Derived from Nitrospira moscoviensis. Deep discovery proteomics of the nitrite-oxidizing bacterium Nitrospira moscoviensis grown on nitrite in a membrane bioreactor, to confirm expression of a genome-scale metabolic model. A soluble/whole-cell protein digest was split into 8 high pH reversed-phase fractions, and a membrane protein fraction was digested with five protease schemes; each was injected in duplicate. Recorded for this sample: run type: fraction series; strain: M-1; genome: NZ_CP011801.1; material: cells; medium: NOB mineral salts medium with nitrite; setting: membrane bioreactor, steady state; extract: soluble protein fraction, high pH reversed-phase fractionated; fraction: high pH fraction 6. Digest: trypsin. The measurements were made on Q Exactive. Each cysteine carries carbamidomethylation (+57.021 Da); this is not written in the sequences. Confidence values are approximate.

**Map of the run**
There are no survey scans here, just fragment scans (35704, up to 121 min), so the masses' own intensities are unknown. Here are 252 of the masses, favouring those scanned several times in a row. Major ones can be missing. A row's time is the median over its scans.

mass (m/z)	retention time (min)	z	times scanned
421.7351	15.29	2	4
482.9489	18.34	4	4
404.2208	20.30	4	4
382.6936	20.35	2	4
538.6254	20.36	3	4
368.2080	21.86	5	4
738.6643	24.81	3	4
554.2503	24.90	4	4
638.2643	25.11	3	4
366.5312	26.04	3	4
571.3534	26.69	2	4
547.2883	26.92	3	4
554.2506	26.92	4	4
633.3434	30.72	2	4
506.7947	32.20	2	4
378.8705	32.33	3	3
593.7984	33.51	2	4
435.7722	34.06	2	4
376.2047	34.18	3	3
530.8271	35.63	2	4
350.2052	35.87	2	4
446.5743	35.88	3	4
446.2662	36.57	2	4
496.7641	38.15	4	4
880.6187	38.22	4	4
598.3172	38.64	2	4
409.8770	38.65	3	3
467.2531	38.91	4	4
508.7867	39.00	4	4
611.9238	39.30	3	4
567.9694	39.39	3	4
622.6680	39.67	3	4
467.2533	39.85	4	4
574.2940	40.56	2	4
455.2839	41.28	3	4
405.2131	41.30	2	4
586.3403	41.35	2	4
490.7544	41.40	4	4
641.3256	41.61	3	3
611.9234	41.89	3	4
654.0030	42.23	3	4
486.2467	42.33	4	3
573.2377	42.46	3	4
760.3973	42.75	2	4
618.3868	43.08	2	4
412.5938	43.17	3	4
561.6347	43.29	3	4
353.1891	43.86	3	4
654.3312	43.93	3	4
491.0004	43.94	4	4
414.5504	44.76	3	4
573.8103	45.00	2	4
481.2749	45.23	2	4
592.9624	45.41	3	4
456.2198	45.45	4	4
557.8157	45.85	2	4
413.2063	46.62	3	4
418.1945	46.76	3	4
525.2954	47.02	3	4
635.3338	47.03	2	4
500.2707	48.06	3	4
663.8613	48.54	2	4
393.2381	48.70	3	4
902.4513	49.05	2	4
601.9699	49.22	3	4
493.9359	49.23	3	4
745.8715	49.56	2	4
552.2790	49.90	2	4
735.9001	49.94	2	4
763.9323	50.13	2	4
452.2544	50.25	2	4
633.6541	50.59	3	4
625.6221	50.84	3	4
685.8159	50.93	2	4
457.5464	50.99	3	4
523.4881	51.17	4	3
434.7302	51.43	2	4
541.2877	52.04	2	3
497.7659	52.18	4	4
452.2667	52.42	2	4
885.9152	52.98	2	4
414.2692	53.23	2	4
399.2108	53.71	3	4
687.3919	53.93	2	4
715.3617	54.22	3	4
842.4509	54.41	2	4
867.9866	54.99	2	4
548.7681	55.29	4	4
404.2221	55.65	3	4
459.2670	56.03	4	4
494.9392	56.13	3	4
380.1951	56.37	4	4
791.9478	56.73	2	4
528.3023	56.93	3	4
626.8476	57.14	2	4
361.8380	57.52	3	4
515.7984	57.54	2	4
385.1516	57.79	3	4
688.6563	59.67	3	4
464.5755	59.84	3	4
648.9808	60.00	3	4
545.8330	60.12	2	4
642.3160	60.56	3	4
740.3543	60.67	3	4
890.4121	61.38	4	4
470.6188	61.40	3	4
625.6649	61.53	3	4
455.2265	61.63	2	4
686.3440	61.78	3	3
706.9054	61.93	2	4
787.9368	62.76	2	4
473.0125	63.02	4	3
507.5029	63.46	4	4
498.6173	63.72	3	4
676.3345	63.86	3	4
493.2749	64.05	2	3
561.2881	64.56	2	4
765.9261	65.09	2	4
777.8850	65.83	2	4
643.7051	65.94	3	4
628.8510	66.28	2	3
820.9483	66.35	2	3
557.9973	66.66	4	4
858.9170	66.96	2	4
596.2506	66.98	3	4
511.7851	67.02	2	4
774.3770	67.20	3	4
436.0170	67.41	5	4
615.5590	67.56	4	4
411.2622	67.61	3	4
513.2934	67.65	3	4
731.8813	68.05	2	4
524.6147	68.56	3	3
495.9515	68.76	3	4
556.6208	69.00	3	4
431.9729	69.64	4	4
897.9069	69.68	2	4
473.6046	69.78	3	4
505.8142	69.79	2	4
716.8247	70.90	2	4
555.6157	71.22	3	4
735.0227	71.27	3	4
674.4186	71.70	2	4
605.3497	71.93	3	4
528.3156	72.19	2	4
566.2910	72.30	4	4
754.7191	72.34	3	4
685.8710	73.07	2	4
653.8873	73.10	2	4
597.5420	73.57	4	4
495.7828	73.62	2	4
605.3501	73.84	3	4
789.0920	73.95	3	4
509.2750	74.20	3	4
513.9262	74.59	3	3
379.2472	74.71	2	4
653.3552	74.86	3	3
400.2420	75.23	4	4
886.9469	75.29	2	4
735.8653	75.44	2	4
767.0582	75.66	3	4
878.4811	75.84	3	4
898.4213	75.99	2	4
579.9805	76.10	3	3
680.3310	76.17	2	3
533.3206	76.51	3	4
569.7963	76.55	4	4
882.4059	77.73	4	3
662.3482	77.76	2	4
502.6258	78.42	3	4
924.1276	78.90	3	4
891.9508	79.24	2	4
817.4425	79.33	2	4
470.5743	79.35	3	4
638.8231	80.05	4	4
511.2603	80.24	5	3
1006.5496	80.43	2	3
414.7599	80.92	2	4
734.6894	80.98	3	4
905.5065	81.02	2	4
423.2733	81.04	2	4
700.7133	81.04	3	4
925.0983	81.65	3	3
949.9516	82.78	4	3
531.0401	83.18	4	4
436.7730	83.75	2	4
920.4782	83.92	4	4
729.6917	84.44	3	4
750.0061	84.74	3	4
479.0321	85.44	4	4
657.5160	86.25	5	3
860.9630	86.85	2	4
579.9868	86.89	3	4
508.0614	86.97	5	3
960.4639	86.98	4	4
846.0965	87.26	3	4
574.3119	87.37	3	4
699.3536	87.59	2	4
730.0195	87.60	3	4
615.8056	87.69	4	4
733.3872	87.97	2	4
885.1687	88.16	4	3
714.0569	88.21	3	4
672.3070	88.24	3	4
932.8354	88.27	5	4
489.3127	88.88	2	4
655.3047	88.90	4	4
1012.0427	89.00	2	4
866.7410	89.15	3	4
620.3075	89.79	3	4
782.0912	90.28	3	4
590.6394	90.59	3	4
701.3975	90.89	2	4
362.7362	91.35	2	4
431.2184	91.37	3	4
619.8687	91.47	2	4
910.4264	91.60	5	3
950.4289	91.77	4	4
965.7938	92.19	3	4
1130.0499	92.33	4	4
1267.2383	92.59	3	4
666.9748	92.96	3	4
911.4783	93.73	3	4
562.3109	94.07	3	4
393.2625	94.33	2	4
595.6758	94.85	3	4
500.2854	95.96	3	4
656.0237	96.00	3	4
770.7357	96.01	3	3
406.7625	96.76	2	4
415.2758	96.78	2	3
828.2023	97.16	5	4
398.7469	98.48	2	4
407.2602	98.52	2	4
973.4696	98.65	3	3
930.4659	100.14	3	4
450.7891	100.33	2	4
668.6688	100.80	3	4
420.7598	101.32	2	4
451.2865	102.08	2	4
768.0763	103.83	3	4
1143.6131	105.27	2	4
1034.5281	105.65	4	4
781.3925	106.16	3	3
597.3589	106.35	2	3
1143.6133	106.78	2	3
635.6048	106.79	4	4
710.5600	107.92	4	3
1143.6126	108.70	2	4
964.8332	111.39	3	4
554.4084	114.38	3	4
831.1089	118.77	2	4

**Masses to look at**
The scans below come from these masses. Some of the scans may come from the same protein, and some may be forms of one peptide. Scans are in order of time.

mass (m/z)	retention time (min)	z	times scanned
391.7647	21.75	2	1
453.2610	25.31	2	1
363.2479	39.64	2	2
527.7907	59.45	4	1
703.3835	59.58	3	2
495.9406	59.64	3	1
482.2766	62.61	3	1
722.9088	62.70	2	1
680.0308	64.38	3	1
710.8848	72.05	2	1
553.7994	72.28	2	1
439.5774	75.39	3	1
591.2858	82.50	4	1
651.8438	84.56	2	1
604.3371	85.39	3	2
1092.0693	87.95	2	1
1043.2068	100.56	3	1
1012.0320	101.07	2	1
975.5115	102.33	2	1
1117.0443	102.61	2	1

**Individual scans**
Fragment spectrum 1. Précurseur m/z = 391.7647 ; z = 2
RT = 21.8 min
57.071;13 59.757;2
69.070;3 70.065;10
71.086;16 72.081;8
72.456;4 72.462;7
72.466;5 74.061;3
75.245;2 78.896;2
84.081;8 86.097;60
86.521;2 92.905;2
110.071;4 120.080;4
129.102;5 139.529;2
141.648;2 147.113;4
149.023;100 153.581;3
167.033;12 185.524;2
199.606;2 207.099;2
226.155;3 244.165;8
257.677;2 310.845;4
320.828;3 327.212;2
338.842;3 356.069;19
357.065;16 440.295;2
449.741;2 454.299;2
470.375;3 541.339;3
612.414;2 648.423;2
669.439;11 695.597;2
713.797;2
Candidates:
- IGLRVPK [98%]
Protein: Carbamoyl phosphate synthase large chain (carB, A0A0K2GFT3)
Peak annotations:
147.113  y1
244.165  y2
612.414  y5
669.439  y6
440.295  b4
129.102  y1-H2O
226.155  y2-H2O
327.212  GLR internal
70.065  imm. P
72.081  imm. V
84.081  imm. K-NH3
86.097  imm. L/I

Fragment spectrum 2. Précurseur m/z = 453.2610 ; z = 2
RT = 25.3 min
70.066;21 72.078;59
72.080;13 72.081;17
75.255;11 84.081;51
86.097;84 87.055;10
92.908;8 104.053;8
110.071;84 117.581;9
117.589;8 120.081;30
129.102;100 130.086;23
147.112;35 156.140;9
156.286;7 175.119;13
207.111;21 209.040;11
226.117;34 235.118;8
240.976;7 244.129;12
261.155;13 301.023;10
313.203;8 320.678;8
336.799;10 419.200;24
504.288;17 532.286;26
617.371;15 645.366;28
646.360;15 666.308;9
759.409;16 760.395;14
Candidates:
- FRDLLNK [95%]
Protein: Carbamoyl phosphate synthase large chain (carB, A0A0K2GFT3)
Peak annotations:
147.112  y1
261.155  y2
419.200  b3
532.286  b4
645.366  b5
759.409  b6
129.102  y1-H2O
130.086  y1-NH3
244.129  y2-NH3
504.288  a4
617.371  a5
84.081  imm. K-NH3
86.097  imm. L/I
87.055  imm. N
120.081  imm. F

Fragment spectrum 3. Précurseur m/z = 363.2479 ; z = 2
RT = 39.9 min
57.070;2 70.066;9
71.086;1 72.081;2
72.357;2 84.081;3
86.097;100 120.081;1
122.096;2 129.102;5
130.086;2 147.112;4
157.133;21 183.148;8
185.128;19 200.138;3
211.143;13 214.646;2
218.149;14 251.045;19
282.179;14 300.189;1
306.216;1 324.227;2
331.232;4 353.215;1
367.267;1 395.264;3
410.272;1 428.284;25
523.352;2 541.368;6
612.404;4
Candidates:
- LALPLAK [99%]
Protein: Carbamoyl phosphate synthase large chain (carB, A0A0K2GFT3)
Peak annotations:
147.112  y1
218.149  y2
331.232  y3
428.284  y4
214.646  y4(2+)
541.368  y5
612.404  y6
185.128  b2
395.264  b4
129.102  y1-H2O
130.086  y1-NH3
200.138  y2-H2O
410.272  y4-H2O
157.133  a2
367.267  a4
183.148  LP-CO internal
211.143  LP internal
282.179  ALP internal
324.227  LPL internal
70.066  imm. P
84.081  imm. K-NH3
86.097  imm. L/I

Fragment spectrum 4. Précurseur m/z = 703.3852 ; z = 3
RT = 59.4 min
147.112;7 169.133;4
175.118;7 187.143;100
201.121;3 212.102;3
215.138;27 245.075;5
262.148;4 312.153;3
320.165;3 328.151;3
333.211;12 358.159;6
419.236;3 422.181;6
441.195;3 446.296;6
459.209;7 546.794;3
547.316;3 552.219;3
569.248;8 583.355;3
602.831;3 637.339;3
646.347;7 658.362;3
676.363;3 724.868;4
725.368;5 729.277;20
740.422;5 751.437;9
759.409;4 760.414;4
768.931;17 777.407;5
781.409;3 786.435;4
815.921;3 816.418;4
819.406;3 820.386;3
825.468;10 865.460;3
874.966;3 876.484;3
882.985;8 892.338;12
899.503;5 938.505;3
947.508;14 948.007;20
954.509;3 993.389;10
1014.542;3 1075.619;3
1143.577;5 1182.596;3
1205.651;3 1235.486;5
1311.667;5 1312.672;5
Candidates:
- TLEDLGFTRPVQPAHLSVK [99%]
Protein: Carbamoyl phosphate synthase large chain (carB, A0A0K2GFT3)
Peak annotations:
147.112  y1
333.211  y3
446.296  y4
583.355  y5
751.437  y7
1075.619  y10
740.422  y13(2+)
768.931  y14(2+)
825.468  y15(2+)
882.985  y16(2+)
947.508  y17(2+)
215.138  b2
459.209  b4
760.414  y14-NH3(2+)
938.505  y17-H2O(2+)
441.195  b4-H2O
187.143  a2
201.121  LS internal
245.075  ED internal
358.159  LED internal
419.236  PAHL internal
948.007  y17(2+) M+1

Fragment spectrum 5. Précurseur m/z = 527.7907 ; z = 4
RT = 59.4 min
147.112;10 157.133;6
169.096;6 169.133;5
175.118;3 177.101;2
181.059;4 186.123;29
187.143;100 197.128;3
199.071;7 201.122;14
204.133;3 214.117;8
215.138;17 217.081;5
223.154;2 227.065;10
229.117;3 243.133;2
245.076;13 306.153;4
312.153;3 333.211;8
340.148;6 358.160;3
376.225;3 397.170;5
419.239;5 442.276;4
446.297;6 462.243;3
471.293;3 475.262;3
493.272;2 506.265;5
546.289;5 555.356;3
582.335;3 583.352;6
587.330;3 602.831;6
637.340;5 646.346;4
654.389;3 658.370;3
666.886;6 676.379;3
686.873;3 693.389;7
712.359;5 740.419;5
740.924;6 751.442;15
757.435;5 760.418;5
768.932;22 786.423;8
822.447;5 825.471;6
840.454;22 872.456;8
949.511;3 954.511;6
Same neutral mass as scan 4, in a different charge state and at about the same time. Recurring here: that scan's y1, y3, y4, y5, y7, y13(2+), y14(2+) and y15(2+).
Candidates:
- TLEDLGFTRPVQPAHLSVK [99%]
Protein: Carbamoyl phosphate synthase large chain (carB, A0A0K2GFT3)
Peak annotations:
147.112  y1
333.211  y3
446.297  y4
583.352  y5
654.389  y6
751.442  y7
376.225  y7(2+)
666.886  y12(2+)
740.419  y13(2+)
768.932  y14(2+)
825.471  y15(2+)
215.138  b2
658.370  y12-NH3(2+)
760.418  y14-NH3(2+)
197.128  b2-H2O
187.143  a2
169.096  PA internal
201.122  LS internal
217.081  ED-CO internal
227.065  ED-H2O internal
229.117  DL internal
243.133  LE internal
245.076  ED internal
306.153  PAH internal
340.148  LED-H2O internal
358.160  LED internal
419.239  PAHL internal
462.243  GFTR internal
493.272  PVQPA internal
506.265  PAHLS internal
740.924  y13(2+) M+1

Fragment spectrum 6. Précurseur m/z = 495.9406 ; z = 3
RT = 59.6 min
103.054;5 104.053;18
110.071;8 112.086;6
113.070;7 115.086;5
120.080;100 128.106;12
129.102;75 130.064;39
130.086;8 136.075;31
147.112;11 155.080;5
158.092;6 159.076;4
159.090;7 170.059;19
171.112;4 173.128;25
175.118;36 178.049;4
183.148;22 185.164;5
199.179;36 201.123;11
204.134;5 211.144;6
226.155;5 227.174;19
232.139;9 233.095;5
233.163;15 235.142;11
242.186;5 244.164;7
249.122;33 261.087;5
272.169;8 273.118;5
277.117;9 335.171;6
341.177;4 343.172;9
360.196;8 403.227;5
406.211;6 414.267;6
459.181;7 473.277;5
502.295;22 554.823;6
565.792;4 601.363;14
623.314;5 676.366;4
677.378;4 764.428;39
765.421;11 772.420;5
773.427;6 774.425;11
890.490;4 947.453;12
Candidates:
- VTPLKPLEAMAMGK [90%]
Protein: Glycosyl transferase, group 1 (NITMOv2_3379, A0A0K2GFP0)
Peak annotations:
147.112  y1
204.134  y2
335.171  y3
406.211  y4
947.453  y9
201.123  b2
129.102  y1-H2O
130.086  y1-NH3
173.128  a2
104.053  imm. M

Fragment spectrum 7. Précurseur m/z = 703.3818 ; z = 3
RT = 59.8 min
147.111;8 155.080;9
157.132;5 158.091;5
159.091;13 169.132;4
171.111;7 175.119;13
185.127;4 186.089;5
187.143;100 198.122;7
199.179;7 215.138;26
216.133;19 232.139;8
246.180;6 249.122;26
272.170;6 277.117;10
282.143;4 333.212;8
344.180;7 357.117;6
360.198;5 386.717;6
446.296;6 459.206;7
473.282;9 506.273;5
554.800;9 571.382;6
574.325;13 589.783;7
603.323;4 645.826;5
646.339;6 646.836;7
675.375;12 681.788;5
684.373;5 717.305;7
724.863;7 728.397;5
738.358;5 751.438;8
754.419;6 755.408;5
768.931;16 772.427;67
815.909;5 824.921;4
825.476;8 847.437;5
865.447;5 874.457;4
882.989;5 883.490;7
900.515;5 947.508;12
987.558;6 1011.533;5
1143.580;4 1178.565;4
The same neutral mass as scan 5, in a different charge state and at about the same time. Shared peaks include scan 5's b2, y1, y3, y4, y7, y14(2+) and y15(2+).
Candidates:
- TLEDLGFTRPVQPAHLSVK [99%]
Protein: Carbamoyl phosphate synthase large chain (carB, A0A0K2GFT3)
Peak annotations:
147.111  y1
246.180  y2
333.212  y3
446.296  y4
751.438  y7
768.931  y14(2+)
825.476  y15(2+)
882.989  y16(2+)
947.508  y17(2+)
215.138  b2
344.180  b3
459.206  b4
187.143  a2
506.273  PAHLS internal
883.490  y16(2+) M+1

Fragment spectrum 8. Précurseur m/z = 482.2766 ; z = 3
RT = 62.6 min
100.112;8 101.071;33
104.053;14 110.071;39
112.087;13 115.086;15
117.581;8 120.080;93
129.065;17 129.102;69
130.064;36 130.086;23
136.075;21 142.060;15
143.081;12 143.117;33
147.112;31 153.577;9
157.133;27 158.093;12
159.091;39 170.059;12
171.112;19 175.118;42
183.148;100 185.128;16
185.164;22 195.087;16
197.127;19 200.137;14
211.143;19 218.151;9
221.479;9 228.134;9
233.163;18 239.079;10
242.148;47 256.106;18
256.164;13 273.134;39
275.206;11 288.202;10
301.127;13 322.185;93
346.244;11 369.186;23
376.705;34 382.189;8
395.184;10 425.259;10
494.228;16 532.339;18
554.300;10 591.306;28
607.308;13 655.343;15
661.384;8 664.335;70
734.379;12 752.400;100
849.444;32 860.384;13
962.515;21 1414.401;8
Candidates:
- GALAAVLGMESVAKK [99%]
Protein: Carbamoyl phosphate synthase large chain (carB, A0A0K2GFT3)
Peak annotations:
147.112  y1
275.206  y2
346.244  y3
532.339  y5
661.384  y6
849.444  y8
129.065  b2
242.148  b3
129.102  y1-H2O
130.086  y1-NH3
322.185  y6-H2O(2+)
101.071  a2
104.053  imm. M

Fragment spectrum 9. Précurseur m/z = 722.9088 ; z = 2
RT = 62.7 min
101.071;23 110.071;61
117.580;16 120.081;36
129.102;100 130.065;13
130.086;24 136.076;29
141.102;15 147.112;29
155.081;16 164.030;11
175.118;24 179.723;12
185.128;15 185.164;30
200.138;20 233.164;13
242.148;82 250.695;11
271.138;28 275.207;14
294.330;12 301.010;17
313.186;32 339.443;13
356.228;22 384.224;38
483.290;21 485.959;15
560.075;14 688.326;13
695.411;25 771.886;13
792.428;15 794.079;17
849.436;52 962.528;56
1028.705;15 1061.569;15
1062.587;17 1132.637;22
The same neutral mass as scan 8, at another charge and at about the same time. Shared peaks include that scan's b3, y1, y2 and y8.
Candidates:
- GALAAVLGMESVAKK [99%]
Protein: Carbamoyl phosphate synthase large chain (carB, A0A0K2GFT3)
Peak annotations:
147.112  y1
275.207  y2
792.428  y7
849.436  y8
962.528  y9
1132.637  y11
242.148  b3
313.186  b4
384.224  b5
483.290  b6
129.102  y1-H2O
130.086  y1-NH3
101.071  a2
356.228  a5

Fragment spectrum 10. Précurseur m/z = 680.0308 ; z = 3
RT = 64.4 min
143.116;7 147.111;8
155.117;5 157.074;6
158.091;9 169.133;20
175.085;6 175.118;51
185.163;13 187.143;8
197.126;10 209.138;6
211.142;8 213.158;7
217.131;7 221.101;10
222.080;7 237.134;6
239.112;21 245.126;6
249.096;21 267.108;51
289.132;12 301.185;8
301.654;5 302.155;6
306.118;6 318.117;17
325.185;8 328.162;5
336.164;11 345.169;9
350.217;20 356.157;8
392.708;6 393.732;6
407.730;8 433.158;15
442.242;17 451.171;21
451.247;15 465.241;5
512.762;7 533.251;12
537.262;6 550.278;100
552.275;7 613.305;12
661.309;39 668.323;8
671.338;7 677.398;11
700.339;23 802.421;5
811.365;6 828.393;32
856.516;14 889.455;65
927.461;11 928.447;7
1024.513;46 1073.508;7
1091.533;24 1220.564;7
Candidates:
- VLHVLDHSLPVQSGYAFR [99%]
Protein: Glycosyl transferase, group 1 (NITMOv2_3379, A0A0K2GFP0)
Peak annotations:
175.118  y1
613.305  y5
700.339  y6
828.393  y7
927.461  y8
1024.513  y9
512.762  y9(2+)
213.158  b2
350.217  b3
677.398  b6
407.730  b7(2+)
451.247  b8(2+)
158.091  y1-NH3
811.365  y7-NH3
442.242  b8-H2O(2+)
185.163  a2
325.185  PVQ internal
465.241  HVLD internal

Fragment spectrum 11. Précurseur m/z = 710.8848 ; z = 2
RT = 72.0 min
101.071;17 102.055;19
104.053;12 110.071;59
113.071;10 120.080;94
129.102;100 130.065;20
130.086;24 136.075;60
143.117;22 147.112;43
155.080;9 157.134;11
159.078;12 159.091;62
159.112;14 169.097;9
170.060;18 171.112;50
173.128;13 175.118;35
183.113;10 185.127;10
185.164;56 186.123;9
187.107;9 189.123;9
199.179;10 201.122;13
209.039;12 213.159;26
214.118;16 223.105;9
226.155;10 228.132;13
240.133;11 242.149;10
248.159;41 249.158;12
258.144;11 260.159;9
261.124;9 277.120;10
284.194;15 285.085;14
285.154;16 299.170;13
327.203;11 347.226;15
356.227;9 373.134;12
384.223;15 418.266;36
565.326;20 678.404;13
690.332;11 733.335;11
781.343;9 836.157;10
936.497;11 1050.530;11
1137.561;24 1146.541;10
Candidates:
- LGLSNEELFAVTK [99%]
Protein: Carbamoyl phosphate synthase large chain (carB, A0A0K2GFT3)
Peak annotations:
147.112  y1
248.159  y2
347.226  y3
418.266  y4
565.326  y5
678.404  y6
936.497  y8
1050.530  y9
1137.561  y10
171.112  b2
284.194  b3
129.102  y1-H2O
130.086  y1-NH3
143.117  a2
240.133  GLS-H2O internal
258.144  GLS internal
373.134  NEE internal
102.055  imm. E
120.080  imm. F

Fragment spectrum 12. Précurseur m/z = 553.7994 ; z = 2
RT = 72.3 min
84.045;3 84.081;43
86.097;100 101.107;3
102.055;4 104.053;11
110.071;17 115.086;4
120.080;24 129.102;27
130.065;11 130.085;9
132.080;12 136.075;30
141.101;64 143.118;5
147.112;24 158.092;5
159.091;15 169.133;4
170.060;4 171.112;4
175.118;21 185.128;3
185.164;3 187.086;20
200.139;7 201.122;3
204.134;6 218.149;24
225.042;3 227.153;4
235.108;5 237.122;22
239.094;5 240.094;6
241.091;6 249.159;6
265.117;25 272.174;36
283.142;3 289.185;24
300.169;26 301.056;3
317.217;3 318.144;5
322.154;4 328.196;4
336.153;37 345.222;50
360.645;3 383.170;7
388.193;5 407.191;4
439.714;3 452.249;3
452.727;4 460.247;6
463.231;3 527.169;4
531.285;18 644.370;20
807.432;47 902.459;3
Candidates:
- LWYLADGIR [98%]
Protein: Carbamoyl phosphate synthase large chain (carB, A0A0K2GFT3)
Peak annotations:
175.118  y1
345.222  y3
460.247  y4
531.285  y5
644.370  y6
807.432  y7
300.169  b2
463.231  b3
158.092  y1-NH3
328.196  y3-NH3
272.174  a2
143.118  GI-CO internal
171.112  GI internal
185.128  LA internal
86.097  imm. L/I
136.075  imm. Y
159.091  imm. W

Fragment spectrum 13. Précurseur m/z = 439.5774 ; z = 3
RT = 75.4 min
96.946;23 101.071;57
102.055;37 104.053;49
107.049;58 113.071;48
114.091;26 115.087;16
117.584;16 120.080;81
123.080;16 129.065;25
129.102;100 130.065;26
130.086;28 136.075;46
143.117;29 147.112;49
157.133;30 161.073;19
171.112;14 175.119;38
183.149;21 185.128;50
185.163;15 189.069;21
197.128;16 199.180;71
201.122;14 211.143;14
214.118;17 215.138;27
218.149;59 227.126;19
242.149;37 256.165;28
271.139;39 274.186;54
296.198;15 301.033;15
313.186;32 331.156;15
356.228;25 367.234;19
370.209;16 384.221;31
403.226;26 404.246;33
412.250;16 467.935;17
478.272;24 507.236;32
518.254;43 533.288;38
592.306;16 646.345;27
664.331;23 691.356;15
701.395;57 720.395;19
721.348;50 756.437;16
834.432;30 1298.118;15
Compared with scan 9, this peptide measures about 128.09 Da lighter. Shared peaks include that scan's b3, b4, b5 and y1. Moved by the same mass: that scan's y7 to 664.331 (y6 here), y8 to 721.348 (y7 here), y9 to 834.432 (y8 here).
Candidates:
- GALAAVLGMESVAK [99%]
Protein: Carbamoyl phosphate synthase large chain (carB, A0A0K2GFT3)
Peak annotations:
147.112  y1
218.149  y2
404.246  y4
533.288  y5
664.331  y6
721.348  y7
834.432  y8
129.065  b2
242.149  b3
313.186  b4
384.221  b5
129.102  y1-H2O
130.086  y1-NH3
201.122  y2-NH3
101.071  a2
356.228  a5
256.165  ALA internal
102.055  imm. E
104.053  imm. M

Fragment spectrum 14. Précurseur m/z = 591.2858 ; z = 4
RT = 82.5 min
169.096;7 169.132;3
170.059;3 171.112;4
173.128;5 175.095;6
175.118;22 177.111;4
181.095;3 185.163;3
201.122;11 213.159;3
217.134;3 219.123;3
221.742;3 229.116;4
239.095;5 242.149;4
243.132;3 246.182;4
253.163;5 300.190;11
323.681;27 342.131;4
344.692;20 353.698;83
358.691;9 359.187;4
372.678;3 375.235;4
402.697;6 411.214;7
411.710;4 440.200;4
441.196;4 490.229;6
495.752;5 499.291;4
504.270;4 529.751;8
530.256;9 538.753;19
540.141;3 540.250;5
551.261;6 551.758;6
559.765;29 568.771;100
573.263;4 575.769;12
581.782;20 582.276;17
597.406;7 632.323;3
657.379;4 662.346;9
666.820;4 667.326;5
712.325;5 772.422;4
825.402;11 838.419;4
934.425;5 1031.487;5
Candidates:
- LRPHEIEDCLCIYASELSR isolated at M+1 [90%]
Protein: Uncharacterized protein (NITMOv2_2944, A0A0K2GEQ7)
Peak annotations:
175.118  y1
375.235  y3
662.346  y6
825.402  y7
495.752  b8(2+)
575.769  b9(2+)
712.325  b11(2+)
253.163  b2-NH3

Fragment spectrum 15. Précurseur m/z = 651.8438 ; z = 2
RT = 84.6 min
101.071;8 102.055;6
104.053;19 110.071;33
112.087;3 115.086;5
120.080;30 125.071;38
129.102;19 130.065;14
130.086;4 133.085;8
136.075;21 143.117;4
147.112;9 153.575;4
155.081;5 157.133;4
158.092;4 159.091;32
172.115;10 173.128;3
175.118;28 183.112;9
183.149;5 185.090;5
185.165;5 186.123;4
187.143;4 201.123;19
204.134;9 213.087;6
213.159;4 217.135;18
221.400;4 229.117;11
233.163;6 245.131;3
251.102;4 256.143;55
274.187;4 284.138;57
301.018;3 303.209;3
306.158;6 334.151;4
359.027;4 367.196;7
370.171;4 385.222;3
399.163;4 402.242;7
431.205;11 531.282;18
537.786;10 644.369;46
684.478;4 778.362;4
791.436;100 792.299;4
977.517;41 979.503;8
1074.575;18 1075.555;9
Candidates:
- IDPWFLEQVR [99%]
Protein: Carbamoyl phosphate synthase large chain (carB, A0A0K2GFT3)
Peak annotations:
175.118  y1
274.187  y2
402.242  y3
531.282  y4
644.369  y5
791.436  y6
977.517  y7
1074.575  y8
537.786  y8(2+)
229.117  b2
158.092  y1-NH3
385.222  y3-NH3
201.123  a2
185.090  DP-CO internal
213.087  DP internal
256.143  PW-CO internal
284.138  PW internal
306.158  WF-CO internal
334.151  WF internal
399.163  DPW internal
431.205  PWF internal
101.071  imm. Q
102.055  imm. E
112.087  imm. R-NH3
120.080  imm. F
159.091  imm. W

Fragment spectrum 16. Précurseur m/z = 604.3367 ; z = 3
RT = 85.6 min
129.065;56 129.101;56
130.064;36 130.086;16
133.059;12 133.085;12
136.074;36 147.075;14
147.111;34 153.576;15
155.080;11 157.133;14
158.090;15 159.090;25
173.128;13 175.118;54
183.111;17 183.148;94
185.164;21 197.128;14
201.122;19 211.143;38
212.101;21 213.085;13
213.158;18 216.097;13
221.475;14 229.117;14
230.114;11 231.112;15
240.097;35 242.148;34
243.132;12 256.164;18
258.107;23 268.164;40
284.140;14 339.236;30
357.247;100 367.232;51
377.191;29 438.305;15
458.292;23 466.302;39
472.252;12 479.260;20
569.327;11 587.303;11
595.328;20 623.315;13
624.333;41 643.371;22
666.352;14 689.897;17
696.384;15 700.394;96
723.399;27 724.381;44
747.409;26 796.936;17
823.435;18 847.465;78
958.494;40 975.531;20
Candidates:
- EQPIGVVLQFGGQTPLK [99%]
Protein: Carbamoyl phosphate synthase large chain (carB, A0A0K2GFT3)
Peak annotations:
147.111  y1
357.247  y3
458.292  y4
643.371  y6
700.394  y7
847.465  y8
975.531  y9
258.107  b2
624.333  b6
723.399  b7
129.101  y1-H2O
130.086  y1-NH3
339.236  y3-H2O
569.327  y5-NH3
958.494  y9-NH3
479.260  y9-H2O(2+)
240.097  b2-H2O
230.114  a2
256.164  GVV internal
268.164  PIG internal
367.232  PIGV internal
466.302  PIGVV internal

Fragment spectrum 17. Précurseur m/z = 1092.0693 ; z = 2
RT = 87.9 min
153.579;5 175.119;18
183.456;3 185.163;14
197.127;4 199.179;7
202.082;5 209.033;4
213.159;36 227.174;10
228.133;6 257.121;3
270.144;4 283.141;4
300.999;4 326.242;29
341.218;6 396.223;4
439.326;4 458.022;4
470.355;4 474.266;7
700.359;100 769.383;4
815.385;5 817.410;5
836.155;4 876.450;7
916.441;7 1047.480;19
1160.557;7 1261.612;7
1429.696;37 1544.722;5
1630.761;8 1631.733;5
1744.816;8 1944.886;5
Candidates:
- VILINSNPATIMTDPELADR [99%]
Protein: Carbamoyl phosphate synthase large chain (carB, A0A0K2GFT3)
Peak annotations:
175.119  y1
474.266  y4
700.359  y6
815.385  y7
916.441  y8
1047.480  y9
1160.557  y10
1261.612  y11
1429.696  y13
1630.761  y15
1744.816  y16
213.159  b2
326.242  b3
439.326  b4
185.163  a2
199.179  IL-CO internal
202.082  NS internal
227.174  IL internal
228.133  IN internal
270.144  PAT internal
283.141  NPA internal
341.218  LIN internal

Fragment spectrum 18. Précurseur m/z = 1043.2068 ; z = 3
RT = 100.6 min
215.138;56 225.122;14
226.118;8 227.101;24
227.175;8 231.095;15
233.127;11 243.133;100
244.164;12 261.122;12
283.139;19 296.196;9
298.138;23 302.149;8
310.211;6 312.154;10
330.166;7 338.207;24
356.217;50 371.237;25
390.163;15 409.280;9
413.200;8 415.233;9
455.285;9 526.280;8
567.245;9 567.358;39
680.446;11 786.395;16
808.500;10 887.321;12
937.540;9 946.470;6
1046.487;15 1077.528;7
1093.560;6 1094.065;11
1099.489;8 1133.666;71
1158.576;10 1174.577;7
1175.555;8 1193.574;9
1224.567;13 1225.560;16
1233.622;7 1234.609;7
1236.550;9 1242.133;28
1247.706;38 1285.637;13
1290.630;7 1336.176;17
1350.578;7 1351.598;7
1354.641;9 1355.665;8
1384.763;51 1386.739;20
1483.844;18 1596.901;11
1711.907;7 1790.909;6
Candidates:
- ELLVTSPAEWCQDLVHNPVEQLPVPVR isolated at M+2 [99%]
Protein: YkgJ family cysteine cluster protein (NITMOv2_4417, A0A0K2GJI4)
Peak annotations:
371.237  y3
567.358  y5
680.446  y6
808.500  y7
937.540  y8
1133.666  y10
1247.706  y11
1384.763  y12
1483.844  y13
1596.901  y14
1093.560  y18(2+)
1242.133  y21(2+)
1285.637  y22(2+)
1336.176  y23(2+)
243.133  b2
356.217  b3
455.285  b4
1233.622  y21-NH3(2+)
225.122  b2-H2O
338.207  b3-H2O
215.138  a2
227.175  LL internal
296.196  VPV internal
298.138  PAE internal
310.211  LPV internal
1094.065  y18(2+) M+1

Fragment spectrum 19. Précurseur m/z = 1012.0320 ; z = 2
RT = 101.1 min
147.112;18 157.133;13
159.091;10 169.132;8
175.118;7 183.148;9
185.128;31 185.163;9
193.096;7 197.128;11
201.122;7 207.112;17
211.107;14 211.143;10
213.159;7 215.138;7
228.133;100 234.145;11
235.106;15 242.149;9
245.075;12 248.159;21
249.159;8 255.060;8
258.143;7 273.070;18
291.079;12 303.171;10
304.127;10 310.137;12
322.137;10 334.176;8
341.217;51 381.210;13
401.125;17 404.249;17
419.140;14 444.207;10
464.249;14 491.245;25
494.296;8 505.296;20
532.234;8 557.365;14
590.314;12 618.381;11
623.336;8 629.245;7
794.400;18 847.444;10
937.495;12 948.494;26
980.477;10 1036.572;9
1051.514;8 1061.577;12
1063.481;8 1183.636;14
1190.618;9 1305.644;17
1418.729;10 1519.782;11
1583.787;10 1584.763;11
Candidates:
- LAVGYTLDEITNDITGVTK [99%]
Protein: Carbamoyl phosphate synthase large chain (carB, A0A0K2GFT3)
Peak annotations:
147.112  y1
248.159  y2
404.249  y4
505.296  y5
618.381  y6
847.444  y8
948.494  y9
1061.577  y10
1190.618  y11
1305.644  y12
1418.729  y13
1519.782  y14
185.128  b2
341.217  b4
157.133  a2
228.133  AVG internal
258.143  TGV internal
304.127  GYT-H2O internal
322.137  GYT internal
444.207  ITND internal

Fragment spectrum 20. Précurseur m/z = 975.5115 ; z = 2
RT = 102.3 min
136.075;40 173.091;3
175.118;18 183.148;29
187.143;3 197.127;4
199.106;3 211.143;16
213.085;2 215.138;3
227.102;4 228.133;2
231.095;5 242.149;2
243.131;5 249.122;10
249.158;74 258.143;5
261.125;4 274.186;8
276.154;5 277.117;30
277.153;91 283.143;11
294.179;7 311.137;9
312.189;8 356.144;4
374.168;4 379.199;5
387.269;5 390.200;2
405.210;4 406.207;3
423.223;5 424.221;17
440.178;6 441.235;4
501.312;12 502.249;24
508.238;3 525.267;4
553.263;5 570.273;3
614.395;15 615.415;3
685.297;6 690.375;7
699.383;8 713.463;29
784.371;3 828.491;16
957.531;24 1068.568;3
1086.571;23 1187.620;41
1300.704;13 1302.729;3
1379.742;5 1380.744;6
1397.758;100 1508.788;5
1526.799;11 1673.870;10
Candidates:
- LYFEPLTEEDVLNIVR [99%]
Protein: Carbamoyl phosphate synthase large chain (carB, A0A0K2GFT3)
Peak annotations:
175.118  y1
274.186  y2
387.269  y3
501.312  y4
614.395  y5
713.463  y6
828.491  y7
957.531  y8
1086.571  y9
1187.620  y10
1300.704  y11
1397.758  y12
699.383  y12(2+)
1526.799  y13
1673.870  y14
277.153  b2
424.221  b3
553.263  b4
1068.568  y9-H2O
1379.742  y12-H2O
690.375  y12-H2O(2+)
1508.788  y13-H2O
406.207  b3-H2O
249.158  a2
525.267  a4
183.148  PL-CO internal
187.143  LT-CO internal
197.127  LT-H2O internal
199.106  EP-CO internal
211.143  PL internal
213.085  TE-H2O internal
215.138  LT internal
227.102  EP internal
228.133  LN internal
231.095  TE internal
249.122  FE-CO internal
277.117  FE internal
283.143  YF-CO internal
294.179  PLT-H2O internal
311.137  YF internal
312.189  PLT internal
374.168  FEP internal
440.178  YFE internal
441.235  EPLT internal
570.273  PLTEE internal
685.297  PLTEED internal
136.075  imm. Y
1380.744  y12-H2O M+1

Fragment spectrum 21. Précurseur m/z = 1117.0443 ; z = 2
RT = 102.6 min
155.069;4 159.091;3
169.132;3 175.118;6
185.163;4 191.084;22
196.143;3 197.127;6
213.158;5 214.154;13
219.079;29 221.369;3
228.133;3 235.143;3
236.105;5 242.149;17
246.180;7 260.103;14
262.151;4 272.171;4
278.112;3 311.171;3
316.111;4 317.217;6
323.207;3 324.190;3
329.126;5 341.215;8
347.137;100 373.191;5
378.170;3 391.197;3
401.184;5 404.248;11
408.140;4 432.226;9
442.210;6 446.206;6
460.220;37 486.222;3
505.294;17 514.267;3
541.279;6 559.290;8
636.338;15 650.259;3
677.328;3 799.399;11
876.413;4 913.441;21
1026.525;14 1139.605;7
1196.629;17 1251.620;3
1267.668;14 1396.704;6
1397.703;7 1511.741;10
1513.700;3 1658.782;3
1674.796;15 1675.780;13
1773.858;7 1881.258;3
Candidates:
- SMQIVYDEAGLLNYMTSAVK [99%]
Protein: Carbamoyl phosphate synthase large chain (carB, A0A0K2GFT3)
Peak annotations:
246.180  y2
317.217  y3
404.248  y4
505.294  y5
636.338  y6
799.399  y7
913.441  y8
1026.525  y9
1139.605  y10
1196.629  y11
1267.668  y12
1396.704  y13
1511.741  y14
1674.796  y15
1773.858  y16
219.079  b2
347.137  b3
460.220  b4
559.290  b5
329.126  b3-H2O
442.210  b4-H2O
541.279  b5-H2O
191.084  a2
432.226  a4
185.163  IV-CO internal
213.158  IV internal
214.154  QI-CO internal
228.133  LN internal
242.149  QI internal
260.103  MQ internal
278.112  NY internal
316.111  DEA internal
341.215  QIV internal
373.191  MQI internal
391.197  LNY internal
408.140  YDE internal
1397.703  y13 M+1

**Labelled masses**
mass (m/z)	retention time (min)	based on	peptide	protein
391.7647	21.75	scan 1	IGLRVPK	carB
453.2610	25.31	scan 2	FRDLLNK	carB
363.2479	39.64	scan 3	LALPLAK	carB
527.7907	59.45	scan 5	TLEDLGFTRPVQPAHLSVK	carB
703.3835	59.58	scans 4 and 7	TLEDLGFTRPVQPAHLSVK	carB
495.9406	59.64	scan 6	VTPLKPLEAMAMGK	Glycosyl transferase, group 1 (A0A0K2GFP0)
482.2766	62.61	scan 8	GALAAVLGMESVAKK	carB
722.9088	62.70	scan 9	GALAAVLGMESVAKK	carB
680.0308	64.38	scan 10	VLHVLDHSLPVQSGYAFR	Glycosyl transferase, group 1 (A0A0K2GFP0)
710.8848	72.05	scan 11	LGLSNEELFAVTK	carB
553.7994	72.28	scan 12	LWYLADGIR	carB
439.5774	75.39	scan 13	GALAAVLGMESVAK	carB
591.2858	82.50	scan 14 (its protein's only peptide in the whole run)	LRPHEIEDCLCIYASELSR isolated at M+1	Uncharacterized protein (A0A0K2GEQ7) (rests on one peptide)
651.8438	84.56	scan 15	IDPWFLEQVR	carB
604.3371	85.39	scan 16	EQPIGVVLQFGGQTPLK	carB
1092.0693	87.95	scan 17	VILINSNPATIMTDPELADR	carB
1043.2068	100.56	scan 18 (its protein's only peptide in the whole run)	ELLVTSPAEWCQDLVHNPVEQLPVPVR isolated at M+2	YkgJ family cysteine cluster protein (A0A0K2GJI4) (rests on one peptide)
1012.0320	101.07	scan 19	LAVGYTLDEITNDITGVTK	carB
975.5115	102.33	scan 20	LYFEPLTEEDVLNIVR	carB
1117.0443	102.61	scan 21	SMQIVYDEAGLLNYMTSAVK	carB

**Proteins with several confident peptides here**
- Scans 1, 2, 3, 4, 5, 7, 8, 9, 11, 12, 13, 15, 16, 17, 19, 20 and 21: 14 peptides of Carbamoyl phosphate synthase large chain (carB, A0A0K2GFT3). These scans cover residues 44-63, 139-145, 326-344, 443-474, 626-641, 643-666, 688-694, 734-753, 883-901 and 1056-1070 of its 1084 residues.
- Scans 6 and 10: 2 peptides of Glycosyl transferase, group 1 (NITMOv2_3379, A0A0K2GFP0). These scans cover residues 19-36 and 326-339 of its 431 residues.